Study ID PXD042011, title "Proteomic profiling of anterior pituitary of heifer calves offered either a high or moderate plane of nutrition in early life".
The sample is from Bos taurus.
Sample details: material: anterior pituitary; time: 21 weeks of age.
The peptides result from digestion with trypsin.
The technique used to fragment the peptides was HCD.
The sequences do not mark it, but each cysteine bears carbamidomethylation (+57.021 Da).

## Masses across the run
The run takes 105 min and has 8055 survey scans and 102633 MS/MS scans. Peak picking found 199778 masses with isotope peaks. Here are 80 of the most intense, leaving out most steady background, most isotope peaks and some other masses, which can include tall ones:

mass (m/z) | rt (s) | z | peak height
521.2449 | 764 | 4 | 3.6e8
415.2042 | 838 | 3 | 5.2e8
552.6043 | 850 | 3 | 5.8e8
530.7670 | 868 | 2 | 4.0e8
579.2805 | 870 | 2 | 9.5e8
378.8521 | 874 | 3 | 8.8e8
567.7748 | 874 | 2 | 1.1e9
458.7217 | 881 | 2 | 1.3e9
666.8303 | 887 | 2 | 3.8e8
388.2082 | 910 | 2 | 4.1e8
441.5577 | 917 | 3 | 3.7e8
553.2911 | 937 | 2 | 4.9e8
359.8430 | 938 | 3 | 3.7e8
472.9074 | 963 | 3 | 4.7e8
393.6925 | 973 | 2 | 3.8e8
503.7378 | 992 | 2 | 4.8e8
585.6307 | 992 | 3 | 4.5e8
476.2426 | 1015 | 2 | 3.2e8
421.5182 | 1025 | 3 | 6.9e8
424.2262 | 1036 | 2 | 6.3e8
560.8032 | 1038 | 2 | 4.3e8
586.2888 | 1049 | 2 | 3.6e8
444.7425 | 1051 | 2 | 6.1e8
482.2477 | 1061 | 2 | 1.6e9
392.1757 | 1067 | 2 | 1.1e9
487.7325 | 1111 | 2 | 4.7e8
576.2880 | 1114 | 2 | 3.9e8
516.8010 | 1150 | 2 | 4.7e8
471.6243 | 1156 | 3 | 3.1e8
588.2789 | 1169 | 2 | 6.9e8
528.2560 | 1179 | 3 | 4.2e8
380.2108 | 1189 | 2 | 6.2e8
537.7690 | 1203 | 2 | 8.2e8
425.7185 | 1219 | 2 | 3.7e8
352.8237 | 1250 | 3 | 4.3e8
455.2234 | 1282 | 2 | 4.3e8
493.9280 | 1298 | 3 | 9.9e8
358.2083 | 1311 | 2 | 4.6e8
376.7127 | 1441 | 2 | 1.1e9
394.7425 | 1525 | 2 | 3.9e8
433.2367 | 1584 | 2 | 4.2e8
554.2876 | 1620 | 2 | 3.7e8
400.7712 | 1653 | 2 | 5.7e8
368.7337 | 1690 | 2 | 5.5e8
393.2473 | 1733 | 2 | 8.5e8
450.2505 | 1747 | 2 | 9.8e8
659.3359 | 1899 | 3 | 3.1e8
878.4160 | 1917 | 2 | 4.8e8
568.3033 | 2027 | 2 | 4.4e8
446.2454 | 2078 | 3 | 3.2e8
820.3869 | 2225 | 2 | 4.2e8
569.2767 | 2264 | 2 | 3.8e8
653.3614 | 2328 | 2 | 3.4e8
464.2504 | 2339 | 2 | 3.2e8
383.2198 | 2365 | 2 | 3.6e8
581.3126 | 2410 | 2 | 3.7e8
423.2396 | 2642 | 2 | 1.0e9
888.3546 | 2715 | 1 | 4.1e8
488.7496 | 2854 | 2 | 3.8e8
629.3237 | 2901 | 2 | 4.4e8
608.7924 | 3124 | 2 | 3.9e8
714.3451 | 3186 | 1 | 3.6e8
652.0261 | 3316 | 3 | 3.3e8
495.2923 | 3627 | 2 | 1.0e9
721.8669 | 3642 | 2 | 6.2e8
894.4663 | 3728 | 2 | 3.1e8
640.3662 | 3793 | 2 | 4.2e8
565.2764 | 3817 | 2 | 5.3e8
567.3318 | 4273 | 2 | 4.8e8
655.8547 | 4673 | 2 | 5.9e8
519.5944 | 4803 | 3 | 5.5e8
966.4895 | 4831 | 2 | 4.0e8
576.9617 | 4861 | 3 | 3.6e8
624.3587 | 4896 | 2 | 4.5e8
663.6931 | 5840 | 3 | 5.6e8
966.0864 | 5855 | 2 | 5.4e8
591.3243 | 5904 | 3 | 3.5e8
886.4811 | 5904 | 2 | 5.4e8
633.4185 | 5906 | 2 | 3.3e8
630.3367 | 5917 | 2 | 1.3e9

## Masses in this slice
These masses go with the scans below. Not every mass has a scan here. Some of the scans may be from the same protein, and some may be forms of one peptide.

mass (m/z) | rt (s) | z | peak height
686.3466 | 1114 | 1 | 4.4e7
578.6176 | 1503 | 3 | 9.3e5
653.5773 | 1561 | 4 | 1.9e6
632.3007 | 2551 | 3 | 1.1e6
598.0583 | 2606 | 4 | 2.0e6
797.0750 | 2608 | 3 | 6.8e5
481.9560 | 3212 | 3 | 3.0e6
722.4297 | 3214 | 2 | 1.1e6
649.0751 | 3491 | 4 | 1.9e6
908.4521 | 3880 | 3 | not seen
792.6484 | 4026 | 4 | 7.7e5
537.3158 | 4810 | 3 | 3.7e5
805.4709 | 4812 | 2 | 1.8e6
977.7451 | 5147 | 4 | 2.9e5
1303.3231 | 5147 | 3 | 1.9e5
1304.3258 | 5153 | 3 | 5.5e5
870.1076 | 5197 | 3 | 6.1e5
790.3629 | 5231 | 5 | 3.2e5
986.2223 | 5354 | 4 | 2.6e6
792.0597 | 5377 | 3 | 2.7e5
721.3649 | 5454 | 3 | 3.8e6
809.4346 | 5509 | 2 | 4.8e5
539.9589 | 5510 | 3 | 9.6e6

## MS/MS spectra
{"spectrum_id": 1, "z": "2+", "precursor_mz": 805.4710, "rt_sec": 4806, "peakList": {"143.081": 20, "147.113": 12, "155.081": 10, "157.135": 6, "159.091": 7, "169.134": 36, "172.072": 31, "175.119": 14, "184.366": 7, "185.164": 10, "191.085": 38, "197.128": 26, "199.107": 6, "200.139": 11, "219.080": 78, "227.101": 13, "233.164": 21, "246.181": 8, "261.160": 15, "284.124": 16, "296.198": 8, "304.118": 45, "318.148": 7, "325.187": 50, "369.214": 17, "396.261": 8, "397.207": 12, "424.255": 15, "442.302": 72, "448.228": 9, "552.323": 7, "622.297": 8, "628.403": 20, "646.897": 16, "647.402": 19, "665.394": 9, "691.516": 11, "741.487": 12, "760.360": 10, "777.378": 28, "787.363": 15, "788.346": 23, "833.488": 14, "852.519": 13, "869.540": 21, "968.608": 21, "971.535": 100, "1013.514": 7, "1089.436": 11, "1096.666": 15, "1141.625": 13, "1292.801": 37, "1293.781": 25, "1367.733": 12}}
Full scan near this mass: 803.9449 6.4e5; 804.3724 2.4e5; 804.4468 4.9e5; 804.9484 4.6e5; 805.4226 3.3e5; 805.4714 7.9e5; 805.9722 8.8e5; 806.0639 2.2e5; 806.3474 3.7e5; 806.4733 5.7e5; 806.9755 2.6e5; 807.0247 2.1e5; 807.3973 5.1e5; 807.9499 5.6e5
Labelled peaks:
147.113  y1
246.181  y2
442.302  y4
628.403  y6
741.487  y7
869.540  y8
968.608  y9
1096.666  y10
1292.801  y12
646.897  y12++
219.080  b2
318.148  b3
852.519  y8-NH3
191.085  a2
296.198  int. VPV
325.187  int. PVQ
424.255  int. VPVQ
665.394  int. PVQVQL
647.402  y12++ M+1
First choice: SMVPVQVQLSVPVVK
Confidence in the match: high
From: Regulator of chromosome condensation (RCC1, A0A3Q1LX10)

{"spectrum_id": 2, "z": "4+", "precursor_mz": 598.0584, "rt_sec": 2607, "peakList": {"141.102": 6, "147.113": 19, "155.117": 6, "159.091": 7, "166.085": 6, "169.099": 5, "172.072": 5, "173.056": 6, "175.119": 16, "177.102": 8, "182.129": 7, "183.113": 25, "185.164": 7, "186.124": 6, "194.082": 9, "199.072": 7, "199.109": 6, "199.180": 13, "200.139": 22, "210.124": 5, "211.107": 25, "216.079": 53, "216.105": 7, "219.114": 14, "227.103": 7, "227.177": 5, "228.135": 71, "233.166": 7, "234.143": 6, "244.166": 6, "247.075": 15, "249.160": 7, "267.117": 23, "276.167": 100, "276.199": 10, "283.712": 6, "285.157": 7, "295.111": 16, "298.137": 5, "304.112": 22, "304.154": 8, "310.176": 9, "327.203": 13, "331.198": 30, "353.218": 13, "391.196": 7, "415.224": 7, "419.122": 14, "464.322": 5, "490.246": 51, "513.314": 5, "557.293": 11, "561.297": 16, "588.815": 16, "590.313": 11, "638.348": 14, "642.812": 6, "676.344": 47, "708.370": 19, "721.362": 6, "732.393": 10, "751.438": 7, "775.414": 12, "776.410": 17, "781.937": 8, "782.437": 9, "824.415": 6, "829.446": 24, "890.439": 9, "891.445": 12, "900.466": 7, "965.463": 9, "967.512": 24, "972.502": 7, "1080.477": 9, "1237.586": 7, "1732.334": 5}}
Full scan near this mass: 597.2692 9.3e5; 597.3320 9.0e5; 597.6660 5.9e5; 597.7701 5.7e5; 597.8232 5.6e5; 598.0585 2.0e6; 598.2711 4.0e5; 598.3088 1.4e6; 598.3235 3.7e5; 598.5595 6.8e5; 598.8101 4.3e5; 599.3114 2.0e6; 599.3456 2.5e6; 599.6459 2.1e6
Labelled peaks:
175.119  y1
276.167  y2
391.196  y3
561.297  y5
708.370  y6
965.463  y8
1080.477  y9
721.362  y19+++
228.135  b2
285.157  b3
210.124  b2-H2O
211.107  b2-NH3
200.139  a2
First choice: INGLENRVEVGKDQEFAVDTR
Confidence in the match: fairly high
From: Filamin B (FLNB, E1BKX7)
Probable second peptide in the scan: GDMDVSVPSMR, charge 2, m/z 597.27; its peaks: b2 173.056, b4 419.122, y4 490.246, y6 676.344, y7 775.414, y8 890.439

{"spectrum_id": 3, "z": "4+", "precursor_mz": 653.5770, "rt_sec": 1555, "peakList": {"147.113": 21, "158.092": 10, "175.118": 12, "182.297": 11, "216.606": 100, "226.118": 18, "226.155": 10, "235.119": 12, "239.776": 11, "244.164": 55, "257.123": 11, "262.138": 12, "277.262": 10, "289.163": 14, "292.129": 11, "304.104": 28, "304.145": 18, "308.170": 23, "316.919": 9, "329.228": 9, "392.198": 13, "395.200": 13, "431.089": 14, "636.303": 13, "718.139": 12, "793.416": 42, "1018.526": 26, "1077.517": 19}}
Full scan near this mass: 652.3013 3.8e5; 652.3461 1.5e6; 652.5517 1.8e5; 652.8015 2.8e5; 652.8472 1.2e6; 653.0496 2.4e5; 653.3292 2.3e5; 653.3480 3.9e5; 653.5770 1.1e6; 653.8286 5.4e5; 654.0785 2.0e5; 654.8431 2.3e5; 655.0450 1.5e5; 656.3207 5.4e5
Labelled peaks:
147.113  y1
244.164  y2
793.416  y7
1018.526  y9
308.170  b3
395.200  b4
226.155  y2-H2O
First choice: LGHSPPHAQFTYQQPQPHSVEPK selected as M+1
Confidence in the match: fairly high
From: Plexin-B2 (PLXNB2, G3X755)

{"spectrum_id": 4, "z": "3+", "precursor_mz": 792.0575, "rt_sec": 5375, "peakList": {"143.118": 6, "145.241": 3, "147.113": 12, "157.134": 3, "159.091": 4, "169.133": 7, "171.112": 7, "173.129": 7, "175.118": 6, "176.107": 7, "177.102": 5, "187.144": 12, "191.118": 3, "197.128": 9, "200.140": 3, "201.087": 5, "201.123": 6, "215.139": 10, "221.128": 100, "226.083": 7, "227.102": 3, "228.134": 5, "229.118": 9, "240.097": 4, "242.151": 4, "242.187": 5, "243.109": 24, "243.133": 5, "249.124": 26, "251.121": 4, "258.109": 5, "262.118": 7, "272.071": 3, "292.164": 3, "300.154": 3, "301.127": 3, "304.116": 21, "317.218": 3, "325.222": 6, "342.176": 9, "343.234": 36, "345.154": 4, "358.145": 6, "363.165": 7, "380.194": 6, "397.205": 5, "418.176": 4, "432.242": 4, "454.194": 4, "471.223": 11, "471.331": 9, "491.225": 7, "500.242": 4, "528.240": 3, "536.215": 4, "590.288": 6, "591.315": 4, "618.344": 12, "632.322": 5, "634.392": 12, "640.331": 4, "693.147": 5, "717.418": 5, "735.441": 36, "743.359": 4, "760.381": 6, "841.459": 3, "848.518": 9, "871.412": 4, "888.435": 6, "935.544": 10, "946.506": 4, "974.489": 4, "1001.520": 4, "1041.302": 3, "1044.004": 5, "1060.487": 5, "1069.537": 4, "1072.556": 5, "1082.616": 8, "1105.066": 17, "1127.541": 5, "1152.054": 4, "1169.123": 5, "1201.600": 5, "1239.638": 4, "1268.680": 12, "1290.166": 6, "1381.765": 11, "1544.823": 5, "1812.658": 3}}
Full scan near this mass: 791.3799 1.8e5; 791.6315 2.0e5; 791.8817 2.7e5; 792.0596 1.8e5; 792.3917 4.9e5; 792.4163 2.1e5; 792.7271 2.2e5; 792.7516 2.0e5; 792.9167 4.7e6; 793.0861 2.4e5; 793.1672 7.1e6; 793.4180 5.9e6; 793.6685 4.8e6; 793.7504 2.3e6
Labelled peaks:
147.113  y1
317.218  y3
432.242  y4
632.322  y6
760.381  y7
888.435  y8
1001.520  y9
1072.556  y10
1201.600  y11
536.215  b4
242.187  y2-H2O
743.359  y7-NH3
871.412  y8-NH3
251.121  a2
First choice: MFEQPVAEQIEAIQQAEDGLK
Confidence in the match: fairly high
From: Spectrin repeat containing nuclear envelope protein 1 (SYNE1, F1MXF3)

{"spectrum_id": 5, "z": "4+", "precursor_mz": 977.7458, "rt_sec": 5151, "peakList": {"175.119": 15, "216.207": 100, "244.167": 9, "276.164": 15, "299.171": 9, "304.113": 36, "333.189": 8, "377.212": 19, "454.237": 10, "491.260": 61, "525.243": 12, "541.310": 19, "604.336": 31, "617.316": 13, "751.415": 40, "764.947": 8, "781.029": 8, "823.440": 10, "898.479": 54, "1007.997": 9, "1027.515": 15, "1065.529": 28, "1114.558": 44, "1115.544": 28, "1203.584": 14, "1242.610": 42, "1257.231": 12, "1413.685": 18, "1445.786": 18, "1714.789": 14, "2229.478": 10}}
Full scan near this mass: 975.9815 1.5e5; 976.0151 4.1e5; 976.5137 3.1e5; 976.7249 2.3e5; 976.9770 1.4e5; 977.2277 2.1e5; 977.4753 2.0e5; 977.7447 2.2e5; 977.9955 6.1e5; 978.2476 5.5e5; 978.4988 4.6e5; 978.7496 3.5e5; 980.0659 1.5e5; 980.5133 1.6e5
Labelled peaks:
175.119  y1
276.164  y2
377.212  y3
491.260  y4
604.336  y5
751.415  y6
898.479  y7
1027.515  y8
1114.558  y9
1242.610  y10
541.310  b5
823.440  b8
1065.529  b11
617.316  b13++
1445.786  b15
1413.685  y28-NH3++
299.171  int. GIQ
525.243  int. PGQAGN
First choice: VRVGEPGQAGNPALVSAYGAGLEGGSTGIQSEFFINTTR
Confidence in the match: fairly high
From: Filamin B (FLNB, E1BKX7)

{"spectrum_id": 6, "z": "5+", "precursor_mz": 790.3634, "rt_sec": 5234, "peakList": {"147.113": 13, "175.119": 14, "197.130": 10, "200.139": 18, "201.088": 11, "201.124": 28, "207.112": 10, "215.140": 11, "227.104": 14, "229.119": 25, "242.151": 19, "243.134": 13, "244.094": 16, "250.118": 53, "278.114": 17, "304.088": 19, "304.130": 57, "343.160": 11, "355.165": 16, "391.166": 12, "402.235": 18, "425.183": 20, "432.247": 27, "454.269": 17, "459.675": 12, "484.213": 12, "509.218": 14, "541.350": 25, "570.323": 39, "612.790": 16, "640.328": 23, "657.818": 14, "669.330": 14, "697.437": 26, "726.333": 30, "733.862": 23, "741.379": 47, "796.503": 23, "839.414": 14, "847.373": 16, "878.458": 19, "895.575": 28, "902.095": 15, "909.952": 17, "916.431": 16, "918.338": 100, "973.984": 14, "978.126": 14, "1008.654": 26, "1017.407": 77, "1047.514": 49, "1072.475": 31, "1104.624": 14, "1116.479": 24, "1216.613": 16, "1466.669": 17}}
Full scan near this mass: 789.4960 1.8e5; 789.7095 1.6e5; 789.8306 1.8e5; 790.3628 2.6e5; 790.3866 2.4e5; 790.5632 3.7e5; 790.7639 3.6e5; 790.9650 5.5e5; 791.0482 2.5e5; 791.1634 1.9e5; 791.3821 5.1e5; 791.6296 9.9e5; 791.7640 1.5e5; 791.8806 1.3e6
Labelled peaks:
147.113  y1
432.247  y4
1072.475  y9
909.952  y16++
918.338  b8
459.675  b8++
1017.407  b9
509.218  b9++
1116.479  b10
227.104  b2-NH3
343.160  int. VEN
First choice: KDDNNESDVVENLDEIYHTGTFVQIHEMQDLGDK
Confidence in the match: low
From: Lon protease homolog, mitochondrial (LONP1, Q59HJ6), if the peptide is right

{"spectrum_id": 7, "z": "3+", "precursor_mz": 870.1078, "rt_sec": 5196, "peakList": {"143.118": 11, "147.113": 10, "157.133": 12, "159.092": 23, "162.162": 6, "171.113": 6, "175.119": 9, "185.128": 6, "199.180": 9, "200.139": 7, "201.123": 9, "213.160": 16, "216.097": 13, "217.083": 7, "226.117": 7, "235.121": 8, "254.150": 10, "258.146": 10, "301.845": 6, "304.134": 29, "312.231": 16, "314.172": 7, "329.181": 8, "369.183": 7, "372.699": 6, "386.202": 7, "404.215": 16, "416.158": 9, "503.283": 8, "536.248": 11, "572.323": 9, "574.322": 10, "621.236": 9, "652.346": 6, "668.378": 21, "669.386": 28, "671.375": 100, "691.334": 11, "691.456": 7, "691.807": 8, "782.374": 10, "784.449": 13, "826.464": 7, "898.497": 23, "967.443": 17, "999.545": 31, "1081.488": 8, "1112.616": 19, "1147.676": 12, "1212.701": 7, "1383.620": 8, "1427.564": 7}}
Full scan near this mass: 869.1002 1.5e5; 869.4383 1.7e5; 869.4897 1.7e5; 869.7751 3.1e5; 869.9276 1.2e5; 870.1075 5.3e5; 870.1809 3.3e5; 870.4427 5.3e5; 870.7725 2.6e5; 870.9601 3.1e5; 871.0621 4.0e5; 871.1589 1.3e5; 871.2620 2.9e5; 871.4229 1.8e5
Labelled peaks:
147.113  y1
404.215  y3
503.283  y4
574.322  y5
671.375  y6
784.449  y7
898.497  y8
999.545  y9
1112.616  y10
217.083  b2
782.374  b7
967.443  b9
691.807  b12++
258.146  y2-H2O
386.202  y3-H2O
536.248  b5-H2O
143.118  int. AV-CO
171.113  int. AV
201.123  int. LS
216.097  int. TN
329.181  int. LTN
416.158  int. WND
159.092  immonium W
First choice: SELSHIDGQWNDLLTNIPAVQEK selected as M+1
Confidence in the match: high
From: Spectrin repeat containing nuclear envelope protein 1 (SYNE1, F1MXF3)

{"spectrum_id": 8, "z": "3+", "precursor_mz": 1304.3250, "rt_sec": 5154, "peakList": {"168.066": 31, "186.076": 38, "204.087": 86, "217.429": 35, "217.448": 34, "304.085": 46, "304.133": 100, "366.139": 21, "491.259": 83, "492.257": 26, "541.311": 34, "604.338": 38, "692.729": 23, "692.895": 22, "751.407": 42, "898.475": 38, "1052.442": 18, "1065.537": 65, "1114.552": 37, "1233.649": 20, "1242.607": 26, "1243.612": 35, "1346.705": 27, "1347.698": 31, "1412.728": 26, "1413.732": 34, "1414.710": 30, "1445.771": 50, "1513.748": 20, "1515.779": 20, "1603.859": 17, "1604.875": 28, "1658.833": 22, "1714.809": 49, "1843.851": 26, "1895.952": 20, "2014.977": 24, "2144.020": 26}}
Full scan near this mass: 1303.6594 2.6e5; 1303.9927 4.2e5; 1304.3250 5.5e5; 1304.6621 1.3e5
Labelled peaks:
491.259  y4
604.338  y5
751.407  y6
898.475  y7
1114.552  y9
1242.607  y10
1412.728  y12
1513.748  y13
1714.809  y16
1843.851  y17
541.311  b5
1065.537  b11
1233.649  b13
1346.705  b14
1445.771  b15
1603.859  b17
1895.952  y38-H2O++
1515.779  b16-NH3
1243.612  y10 M+1
1347.698  b14 M+1
1413.732  y12 M+1
1604.875  b17 M+1
First choice: VRVGEPGQAGNPALVSAYGAGLEGGSTGIQSEFFINTTR selected as M+3
Confidence in the match: fairly high
From: Filamin B (FLNB, E1BKX7)

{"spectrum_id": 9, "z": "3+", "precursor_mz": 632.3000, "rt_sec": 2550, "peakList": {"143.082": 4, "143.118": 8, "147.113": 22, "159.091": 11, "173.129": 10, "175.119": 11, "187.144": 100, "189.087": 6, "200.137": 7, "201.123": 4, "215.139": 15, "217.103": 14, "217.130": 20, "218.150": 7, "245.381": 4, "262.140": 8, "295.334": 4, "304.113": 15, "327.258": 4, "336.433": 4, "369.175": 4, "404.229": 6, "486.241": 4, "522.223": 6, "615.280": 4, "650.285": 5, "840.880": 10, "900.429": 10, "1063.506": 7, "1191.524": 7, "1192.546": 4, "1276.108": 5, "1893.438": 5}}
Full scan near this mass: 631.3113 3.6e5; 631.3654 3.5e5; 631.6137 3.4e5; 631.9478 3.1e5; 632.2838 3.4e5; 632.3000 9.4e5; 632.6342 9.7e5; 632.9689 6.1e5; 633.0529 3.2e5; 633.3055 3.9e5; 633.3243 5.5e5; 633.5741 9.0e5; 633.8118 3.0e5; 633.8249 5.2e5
Labelled peaks:
147.113  y1
262.140  y2
522.223  y4
650.285  y5
900.429  y7
840.880  y14++
215.139  b2
187.144  a2
173.129  int. LS-CO
189.087  int. ST
201.123  int. LS
304.113  int. STD
First choice: TLSTDSVQYHLQMEDK
Confidence in the match: high
From: Fibronectin type-III domain-containing protein 3A (FNDC3A, A0A3Q1LW57)

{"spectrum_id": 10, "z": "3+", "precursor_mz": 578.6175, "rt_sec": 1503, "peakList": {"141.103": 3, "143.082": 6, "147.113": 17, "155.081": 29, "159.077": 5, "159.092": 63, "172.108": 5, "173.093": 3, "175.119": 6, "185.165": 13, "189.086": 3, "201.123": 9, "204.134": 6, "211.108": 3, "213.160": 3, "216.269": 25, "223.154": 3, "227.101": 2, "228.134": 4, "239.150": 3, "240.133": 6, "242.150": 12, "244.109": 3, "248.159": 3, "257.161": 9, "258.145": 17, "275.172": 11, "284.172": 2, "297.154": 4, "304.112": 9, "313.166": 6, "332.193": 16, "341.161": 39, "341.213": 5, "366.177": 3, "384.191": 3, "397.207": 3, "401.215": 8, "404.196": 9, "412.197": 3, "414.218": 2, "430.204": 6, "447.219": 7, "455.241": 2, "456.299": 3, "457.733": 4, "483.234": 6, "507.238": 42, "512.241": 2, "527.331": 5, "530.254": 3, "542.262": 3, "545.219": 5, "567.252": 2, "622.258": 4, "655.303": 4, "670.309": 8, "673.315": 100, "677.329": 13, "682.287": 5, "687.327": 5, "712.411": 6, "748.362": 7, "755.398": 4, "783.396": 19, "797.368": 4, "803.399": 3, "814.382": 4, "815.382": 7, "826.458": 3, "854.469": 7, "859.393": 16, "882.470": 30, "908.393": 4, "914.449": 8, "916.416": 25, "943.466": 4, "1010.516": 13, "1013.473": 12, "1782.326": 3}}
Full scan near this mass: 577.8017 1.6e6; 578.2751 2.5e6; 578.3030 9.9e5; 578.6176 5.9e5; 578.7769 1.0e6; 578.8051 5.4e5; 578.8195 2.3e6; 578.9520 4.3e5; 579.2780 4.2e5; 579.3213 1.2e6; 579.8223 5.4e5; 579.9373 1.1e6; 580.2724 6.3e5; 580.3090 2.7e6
Labelled peaks:
175.119  y1
401.215  y3
530.254  y4
677.329  y5
748.362  y6
908.393  y7
456.299  b4
527.331  b5
712.411  b7
826.458  b8
384.191  y3-NH3
512.241  y4-H2O
366.177  y6-NH3++
239.150  b2-NH3
First choice: RVTVAGQNCAFEPER
Confidence in the match: fairly high
From: Plexin-B2 (PLXNB2, G3X755)
Probable second peptide in the scan: AAPGWPEDGAGK, charge 2, m/z 578.28; its peaks: b2 143.082, y1 147.113, y2 204.134, b3 240.133, y3 275.172, b4 297.154, y4 332.193, y5 447.219, b5 483.234, y7 673.315, y8 859.393, y9 916.416, y10 1013.473

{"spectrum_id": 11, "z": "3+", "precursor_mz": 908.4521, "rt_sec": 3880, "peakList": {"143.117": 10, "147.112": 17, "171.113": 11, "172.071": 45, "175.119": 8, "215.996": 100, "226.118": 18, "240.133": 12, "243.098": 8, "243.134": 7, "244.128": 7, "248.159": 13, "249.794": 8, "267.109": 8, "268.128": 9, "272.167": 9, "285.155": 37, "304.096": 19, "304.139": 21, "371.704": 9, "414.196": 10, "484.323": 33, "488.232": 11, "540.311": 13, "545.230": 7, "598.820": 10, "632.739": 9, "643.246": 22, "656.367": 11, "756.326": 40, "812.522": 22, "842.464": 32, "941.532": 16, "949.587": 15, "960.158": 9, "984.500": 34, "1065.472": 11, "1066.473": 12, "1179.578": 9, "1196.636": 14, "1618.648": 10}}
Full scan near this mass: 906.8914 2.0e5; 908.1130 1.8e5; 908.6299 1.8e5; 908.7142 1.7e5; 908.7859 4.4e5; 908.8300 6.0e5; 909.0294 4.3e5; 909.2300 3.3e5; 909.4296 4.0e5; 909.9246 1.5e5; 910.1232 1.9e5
Labelled peaks:
175.119  y1
1196.636  y11
598.820  y11++
984.500  y18++
643.246  b5
756.326  b6
First choice: FNDEHIPESPYVVPVIAPSDDARR
Confidence in the match: low
From: Filamin B (FLNB, E1BKX7), if the peptide is right

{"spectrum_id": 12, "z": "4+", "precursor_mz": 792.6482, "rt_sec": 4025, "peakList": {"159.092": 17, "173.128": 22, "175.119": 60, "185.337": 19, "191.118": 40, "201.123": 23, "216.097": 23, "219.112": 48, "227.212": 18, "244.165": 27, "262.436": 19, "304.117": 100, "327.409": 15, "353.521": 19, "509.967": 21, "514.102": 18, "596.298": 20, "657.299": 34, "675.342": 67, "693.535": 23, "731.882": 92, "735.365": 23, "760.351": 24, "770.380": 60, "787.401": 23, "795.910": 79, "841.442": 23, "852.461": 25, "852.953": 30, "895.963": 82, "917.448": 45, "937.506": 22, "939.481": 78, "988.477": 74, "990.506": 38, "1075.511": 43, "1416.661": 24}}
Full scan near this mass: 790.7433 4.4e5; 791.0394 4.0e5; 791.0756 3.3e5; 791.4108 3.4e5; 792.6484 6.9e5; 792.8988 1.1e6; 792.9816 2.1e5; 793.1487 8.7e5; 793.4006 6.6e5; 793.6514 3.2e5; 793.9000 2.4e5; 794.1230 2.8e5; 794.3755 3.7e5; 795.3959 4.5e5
Labelled peaks:
175.119  y1
675.342  y5
731.882  y13++
795.910  y14++
852.461  y15++
895.963  y16++
939.481  y17++
219.112  b2
657.299  b6
770.380  b7
917.448  b8
988.477  b9
1075.511  b10
787.401  y14-NH3++
191.118  a2
173.128  int. SL-CO
201.123  int. SL
216.097  int. NT
First choice: FAAEHTIFASNTSSLQITSLANSTTRQDR
Confidence in the match: fairly high
From: Hydroxyacyl-coenzyme A dehydrogenase, mitochondrial (HADH, F1N338)

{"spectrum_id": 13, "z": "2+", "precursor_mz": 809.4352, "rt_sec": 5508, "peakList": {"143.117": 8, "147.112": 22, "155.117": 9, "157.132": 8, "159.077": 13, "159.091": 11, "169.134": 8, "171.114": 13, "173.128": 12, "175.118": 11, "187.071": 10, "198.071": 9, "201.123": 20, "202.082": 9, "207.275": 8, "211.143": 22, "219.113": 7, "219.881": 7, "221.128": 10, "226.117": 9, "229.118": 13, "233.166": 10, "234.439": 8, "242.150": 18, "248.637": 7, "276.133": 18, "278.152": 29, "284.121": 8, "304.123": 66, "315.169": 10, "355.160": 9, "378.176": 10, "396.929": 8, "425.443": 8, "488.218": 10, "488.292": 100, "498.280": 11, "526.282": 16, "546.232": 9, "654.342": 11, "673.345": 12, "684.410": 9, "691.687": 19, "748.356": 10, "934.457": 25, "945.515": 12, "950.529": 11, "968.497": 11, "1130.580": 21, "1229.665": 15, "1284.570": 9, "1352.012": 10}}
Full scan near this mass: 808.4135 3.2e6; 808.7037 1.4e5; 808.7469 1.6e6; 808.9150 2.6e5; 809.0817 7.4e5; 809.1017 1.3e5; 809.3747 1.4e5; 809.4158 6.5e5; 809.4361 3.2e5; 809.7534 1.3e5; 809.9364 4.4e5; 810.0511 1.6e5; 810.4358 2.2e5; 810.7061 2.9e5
Labelled peaks:
147.112  y1
278.152  y2
488.292  y4
684.410  y6
945.515  y8
1229.665  y10
219.113  b2
276.133  b3
526.282  b5
673.345  b6
934.457  b8
1130.580  b10
498.280  a5
242.150  int. AGL
First choice: FAGLHFFNPVPLMK
Confidence in the match: high
From: Hydroxyacyl-coenzyme A dehydrogenase, mitochondrial (HADH, F1N338)

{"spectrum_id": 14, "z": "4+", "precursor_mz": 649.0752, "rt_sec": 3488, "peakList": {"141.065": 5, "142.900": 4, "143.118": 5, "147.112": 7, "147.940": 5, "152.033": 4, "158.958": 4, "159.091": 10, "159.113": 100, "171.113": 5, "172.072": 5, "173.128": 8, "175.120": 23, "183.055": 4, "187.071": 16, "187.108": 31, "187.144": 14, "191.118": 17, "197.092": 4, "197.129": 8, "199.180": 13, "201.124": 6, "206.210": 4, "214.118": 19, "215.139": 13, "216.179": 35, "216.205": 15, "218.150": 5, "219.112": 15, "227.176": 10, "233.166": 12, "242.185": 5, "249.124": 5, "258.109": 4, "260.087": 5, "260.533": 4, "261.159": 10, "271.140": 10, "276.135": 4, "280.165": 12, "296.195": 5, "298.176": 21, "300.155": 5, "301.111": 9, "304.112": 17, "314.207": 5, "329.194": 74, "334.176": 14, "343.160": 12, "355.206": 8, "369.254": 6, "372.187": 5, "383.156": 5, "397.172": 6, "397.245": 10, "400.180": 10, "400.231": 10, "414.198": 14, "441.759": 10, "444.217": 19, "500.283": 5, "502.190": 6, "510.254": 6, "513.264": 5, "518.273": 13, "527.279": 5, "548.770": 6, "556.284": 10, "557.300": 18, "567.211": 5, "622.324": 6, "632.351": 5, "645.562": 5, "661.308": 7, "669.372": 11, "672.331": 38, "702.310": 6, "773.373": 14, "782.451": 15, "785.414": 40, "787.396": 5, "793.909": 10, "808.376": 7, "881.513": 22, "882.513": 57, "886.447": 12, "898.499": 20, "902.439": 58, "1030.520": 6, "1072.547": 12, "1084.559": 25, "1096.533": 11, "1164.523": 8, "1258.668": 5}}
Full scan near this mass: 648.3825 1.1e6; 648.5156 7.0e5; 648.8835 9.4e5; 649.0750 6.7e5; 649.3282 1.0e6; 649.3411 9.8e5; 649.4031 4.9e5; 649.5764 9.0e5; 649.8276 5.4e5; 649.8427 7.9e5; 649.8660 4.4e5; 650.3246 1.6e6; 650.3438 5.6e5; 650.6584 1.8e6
Labelled peaks:
147.112  y1
218.150  y2
355.206  y3
518.273  y4
902.439  y8
1030.520  y9
793.909  y14++
187.108  b2
334.176  b3
201.124  y2-NH3
444.217  b5-H2O
702.310  b7-H2O
886.447  b17-NH3++
159.113  a2
258.109  int. AGE
276.135  int. FAG
296.195  int. VTL-H2O
314.207  int. VTL
343.160  int. LND
First choice: SVFAGEETSVTLNDLKPATDYHAK
Confidence in the match: fairly high
From: Fibronectin type-III domain-containing protein 3A (FNDC3A, A0A3Q1LW57)
Probable second peptide in the scan: VNGELLDLDPGR, charge 2, m/z 649.34; its peaks: y1 175.120, b2 214.118, b3 271.140, y3 329.194, b4 400.180, b5 513.264, y5 557.300, y6 672.331, y7 785.414, y8 898.499, y10 1084.559

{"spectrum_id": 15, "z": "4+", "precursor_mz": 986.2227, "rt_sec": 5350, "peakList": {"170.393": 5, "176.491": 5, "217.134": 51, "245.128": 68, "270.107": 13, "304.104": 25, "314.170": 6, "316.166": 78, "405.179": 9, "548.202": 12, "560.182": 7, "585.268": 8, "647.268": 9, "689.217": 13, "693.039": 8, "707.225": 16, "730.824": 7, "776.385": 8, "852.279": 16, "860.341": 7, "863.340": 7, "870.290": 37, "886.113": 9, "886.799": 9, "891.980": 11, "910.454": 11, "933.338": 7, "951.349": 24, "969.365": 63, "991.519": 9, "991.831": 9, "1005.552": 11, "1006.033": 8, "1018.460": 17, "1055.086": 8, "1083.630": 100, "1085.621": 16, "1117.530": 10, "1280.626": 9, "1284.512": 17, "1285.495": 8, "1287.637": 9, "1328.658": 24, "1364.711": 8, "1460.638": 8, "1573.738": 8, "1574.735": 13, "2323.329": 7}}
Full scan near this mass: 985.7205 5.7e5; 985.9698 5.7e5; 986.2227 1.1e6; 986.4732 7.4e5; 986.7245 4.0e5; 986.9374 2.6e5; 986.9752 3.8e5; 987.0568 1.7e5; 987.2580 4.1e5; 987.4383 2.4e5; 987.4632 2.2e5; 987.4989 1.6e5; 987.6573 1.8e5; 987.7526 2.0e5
Labelled peaks:
1083.630  y10
891.980  y17++
1005.552  y19++
1055.086  y20++
1328.658  y25++
886.113  y25+++
707.225  b7
870.290  b8
969.365  b9
1284.512  b12
560.182  b6-H2O
689.217  b7-H2O
852.279  b8-H2O
951.349  b9-H2O
217.134  int. PF-CO
245.128  int. PF
270.107  int. PGD
316.166  int. PFA
585.268  int. PFAPGD
647.268  int. PGDYDV
First choice: DGSCSAEYVPFAPGDYDVNITYGGAHIPGSPFRVPVK selected as M+2
Confidence in the match: low
From: Filamin B (FLNB, E1BKX7), if the peptide is right

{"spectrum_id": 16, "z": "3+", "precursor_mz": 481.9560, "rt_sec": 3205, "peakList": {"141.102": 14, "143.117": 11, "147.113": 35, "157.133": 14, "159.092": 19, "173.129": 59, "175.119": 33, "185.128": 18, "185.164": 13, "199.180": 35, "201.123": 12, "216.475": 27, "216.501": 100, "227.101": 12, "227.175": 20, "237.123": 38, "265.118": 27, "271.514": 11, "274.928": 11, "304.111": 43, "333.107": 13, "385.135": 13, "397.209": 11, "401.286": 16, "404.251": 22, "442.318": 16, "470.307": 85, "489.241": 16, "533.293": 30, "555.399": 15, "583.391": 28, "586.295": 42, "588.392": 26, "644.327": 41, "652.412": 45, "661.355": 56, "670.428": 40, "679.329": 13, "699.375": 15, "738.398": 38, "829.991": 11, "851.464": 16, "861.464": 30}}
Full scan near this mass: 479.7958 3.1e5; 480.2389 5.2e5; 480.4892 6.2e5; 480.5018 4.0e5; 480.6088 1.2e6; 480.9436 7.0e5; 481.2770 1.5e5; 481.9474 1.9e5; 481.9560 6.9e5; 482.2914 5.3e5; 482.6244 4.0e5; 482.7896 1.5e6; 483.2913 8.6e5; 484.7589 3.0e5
Labelled peaks:
147.113  y1
404.251  y4
533.293  y5
661.355  y6
861.464  y8
470.307  b4
583.391  b5
670.428  b6
644.327  y6-NH3
652.412  b6-H2O
555.399  a5
First choice: RLTVLSLQESGLK
Confidence in the match: high
From: Filamin B (FLNB, E1BKX7)

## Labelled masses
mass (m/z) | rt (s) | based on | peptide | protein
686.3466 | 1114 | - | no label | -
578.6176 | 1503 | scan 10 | RVTVAGQNCAFEPER | PLXNB2
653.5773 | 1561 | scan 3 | LGHSPPHAQFTYQQPQPHSVEPK selected as M+1 | PLXNB2
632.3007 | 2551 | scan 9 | TLSTDSVQYHLQMEDK | FNDC3A
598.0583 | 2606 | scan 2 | INGLENRVEVGKDQEFAVDTR | FLNB
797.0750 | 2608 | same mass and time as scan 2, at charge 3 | INGLENRVEVGKDQEFAVDTR | FLNB
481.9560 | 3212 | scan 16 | RLTVLSLQESGLK | FLNB
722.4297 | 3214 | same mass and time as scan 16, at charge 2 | RLTVLSLQESGLK | FLNB
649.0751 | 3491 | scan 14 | SVFAGEETSVTLNDLKPATDYHAK | FNDC3A
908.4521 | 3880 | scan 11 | FNDEHIPESPYVVPVIAPSDDARR (uncertain) | FLNB, if the peptide is right
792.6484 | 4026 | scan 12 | FAAEHTIFASNTSSLQITSLANSTTRQDR | HADH
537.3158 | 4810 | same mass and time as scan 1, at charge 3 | SMVPVQVQLSVPVVK | RCC1
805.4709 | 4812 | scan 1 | SMVPVQVQLSVPVVK | RCC1
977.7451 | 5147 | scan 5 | VRVGEPGQAGNPALVSAYGAGLEGGSTGIQSEFFINTTR | FLNB
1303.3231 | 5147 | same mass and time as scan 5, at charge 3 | VRVGEPGQAGNPALVSAYGAGLEGGSTGIQSEFFINTTR | FLNB
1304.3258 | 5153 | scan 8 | VRVGEPGQAGNPALVSAYGAGLEGGSTGIQSEFFINTTR selected as M+3 | FLNB
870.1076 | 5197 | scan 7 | SELSHIDGQWNDLLTNIPAVQEK selected as M+1 | SYNE1
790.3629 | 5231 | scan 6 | KDDNNESDVVENLDEIYHTGTFVQIHEMQDLGDK (uncertain) | LONP1, if the peptide is right
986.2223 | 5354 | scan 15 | DGSCSAEYVPFAPGDYDVNITYGGAHIPGSPFRVPVK selected as M+2 (uncertain) | FLNB, if the peptide is right
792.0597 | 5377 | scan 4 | MFEQPVAEQIEAIQQAEDGLK | SYNE1
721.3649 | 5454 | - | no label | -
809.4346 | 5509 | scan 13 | FAGLHFFNPVPLMK | HADH
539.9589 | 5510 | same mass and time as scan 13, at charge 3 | FAGLHFFNPVPLMK | HADH

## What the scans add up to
- Scans 2, 5, 8 and 16: 3 peptides of Filamin B (FLNB, E1BKX7). These scans cover residues 949-969, 2320-2332 and 2404-2442 of its 2633 residues. Scans 11 and 15 may belong here too.
- Scans 3 and 10: 2 peptides of Plexin-B2 (PLXNB2, G3X755). These scans cover residues 937-951 and 981-1003 of its 1938 residues.
- Scans 4 and 7: 2 peptides of Spectrin repeat containing nuclear envelope protein 1 (SYNE1, F1MXF3). These scans cover residues 736-756 and 1101-1123 of its 2931 residues.
- Scans 9 and 14: 2 peptides of Fibronectin type-III domain-containing protein 3A (FNDC3A, A0A3Q1LW57). These scans cover residues 385-408 and 1040-1055 of its 1260 residues.
- Scans 12 and 13: 2 peptides of Hydroxyacyl-coenzyme A dehydrogenase, mitochondrial (HADH, F1N338). These scans cover residues 137-179 of its 314 residues.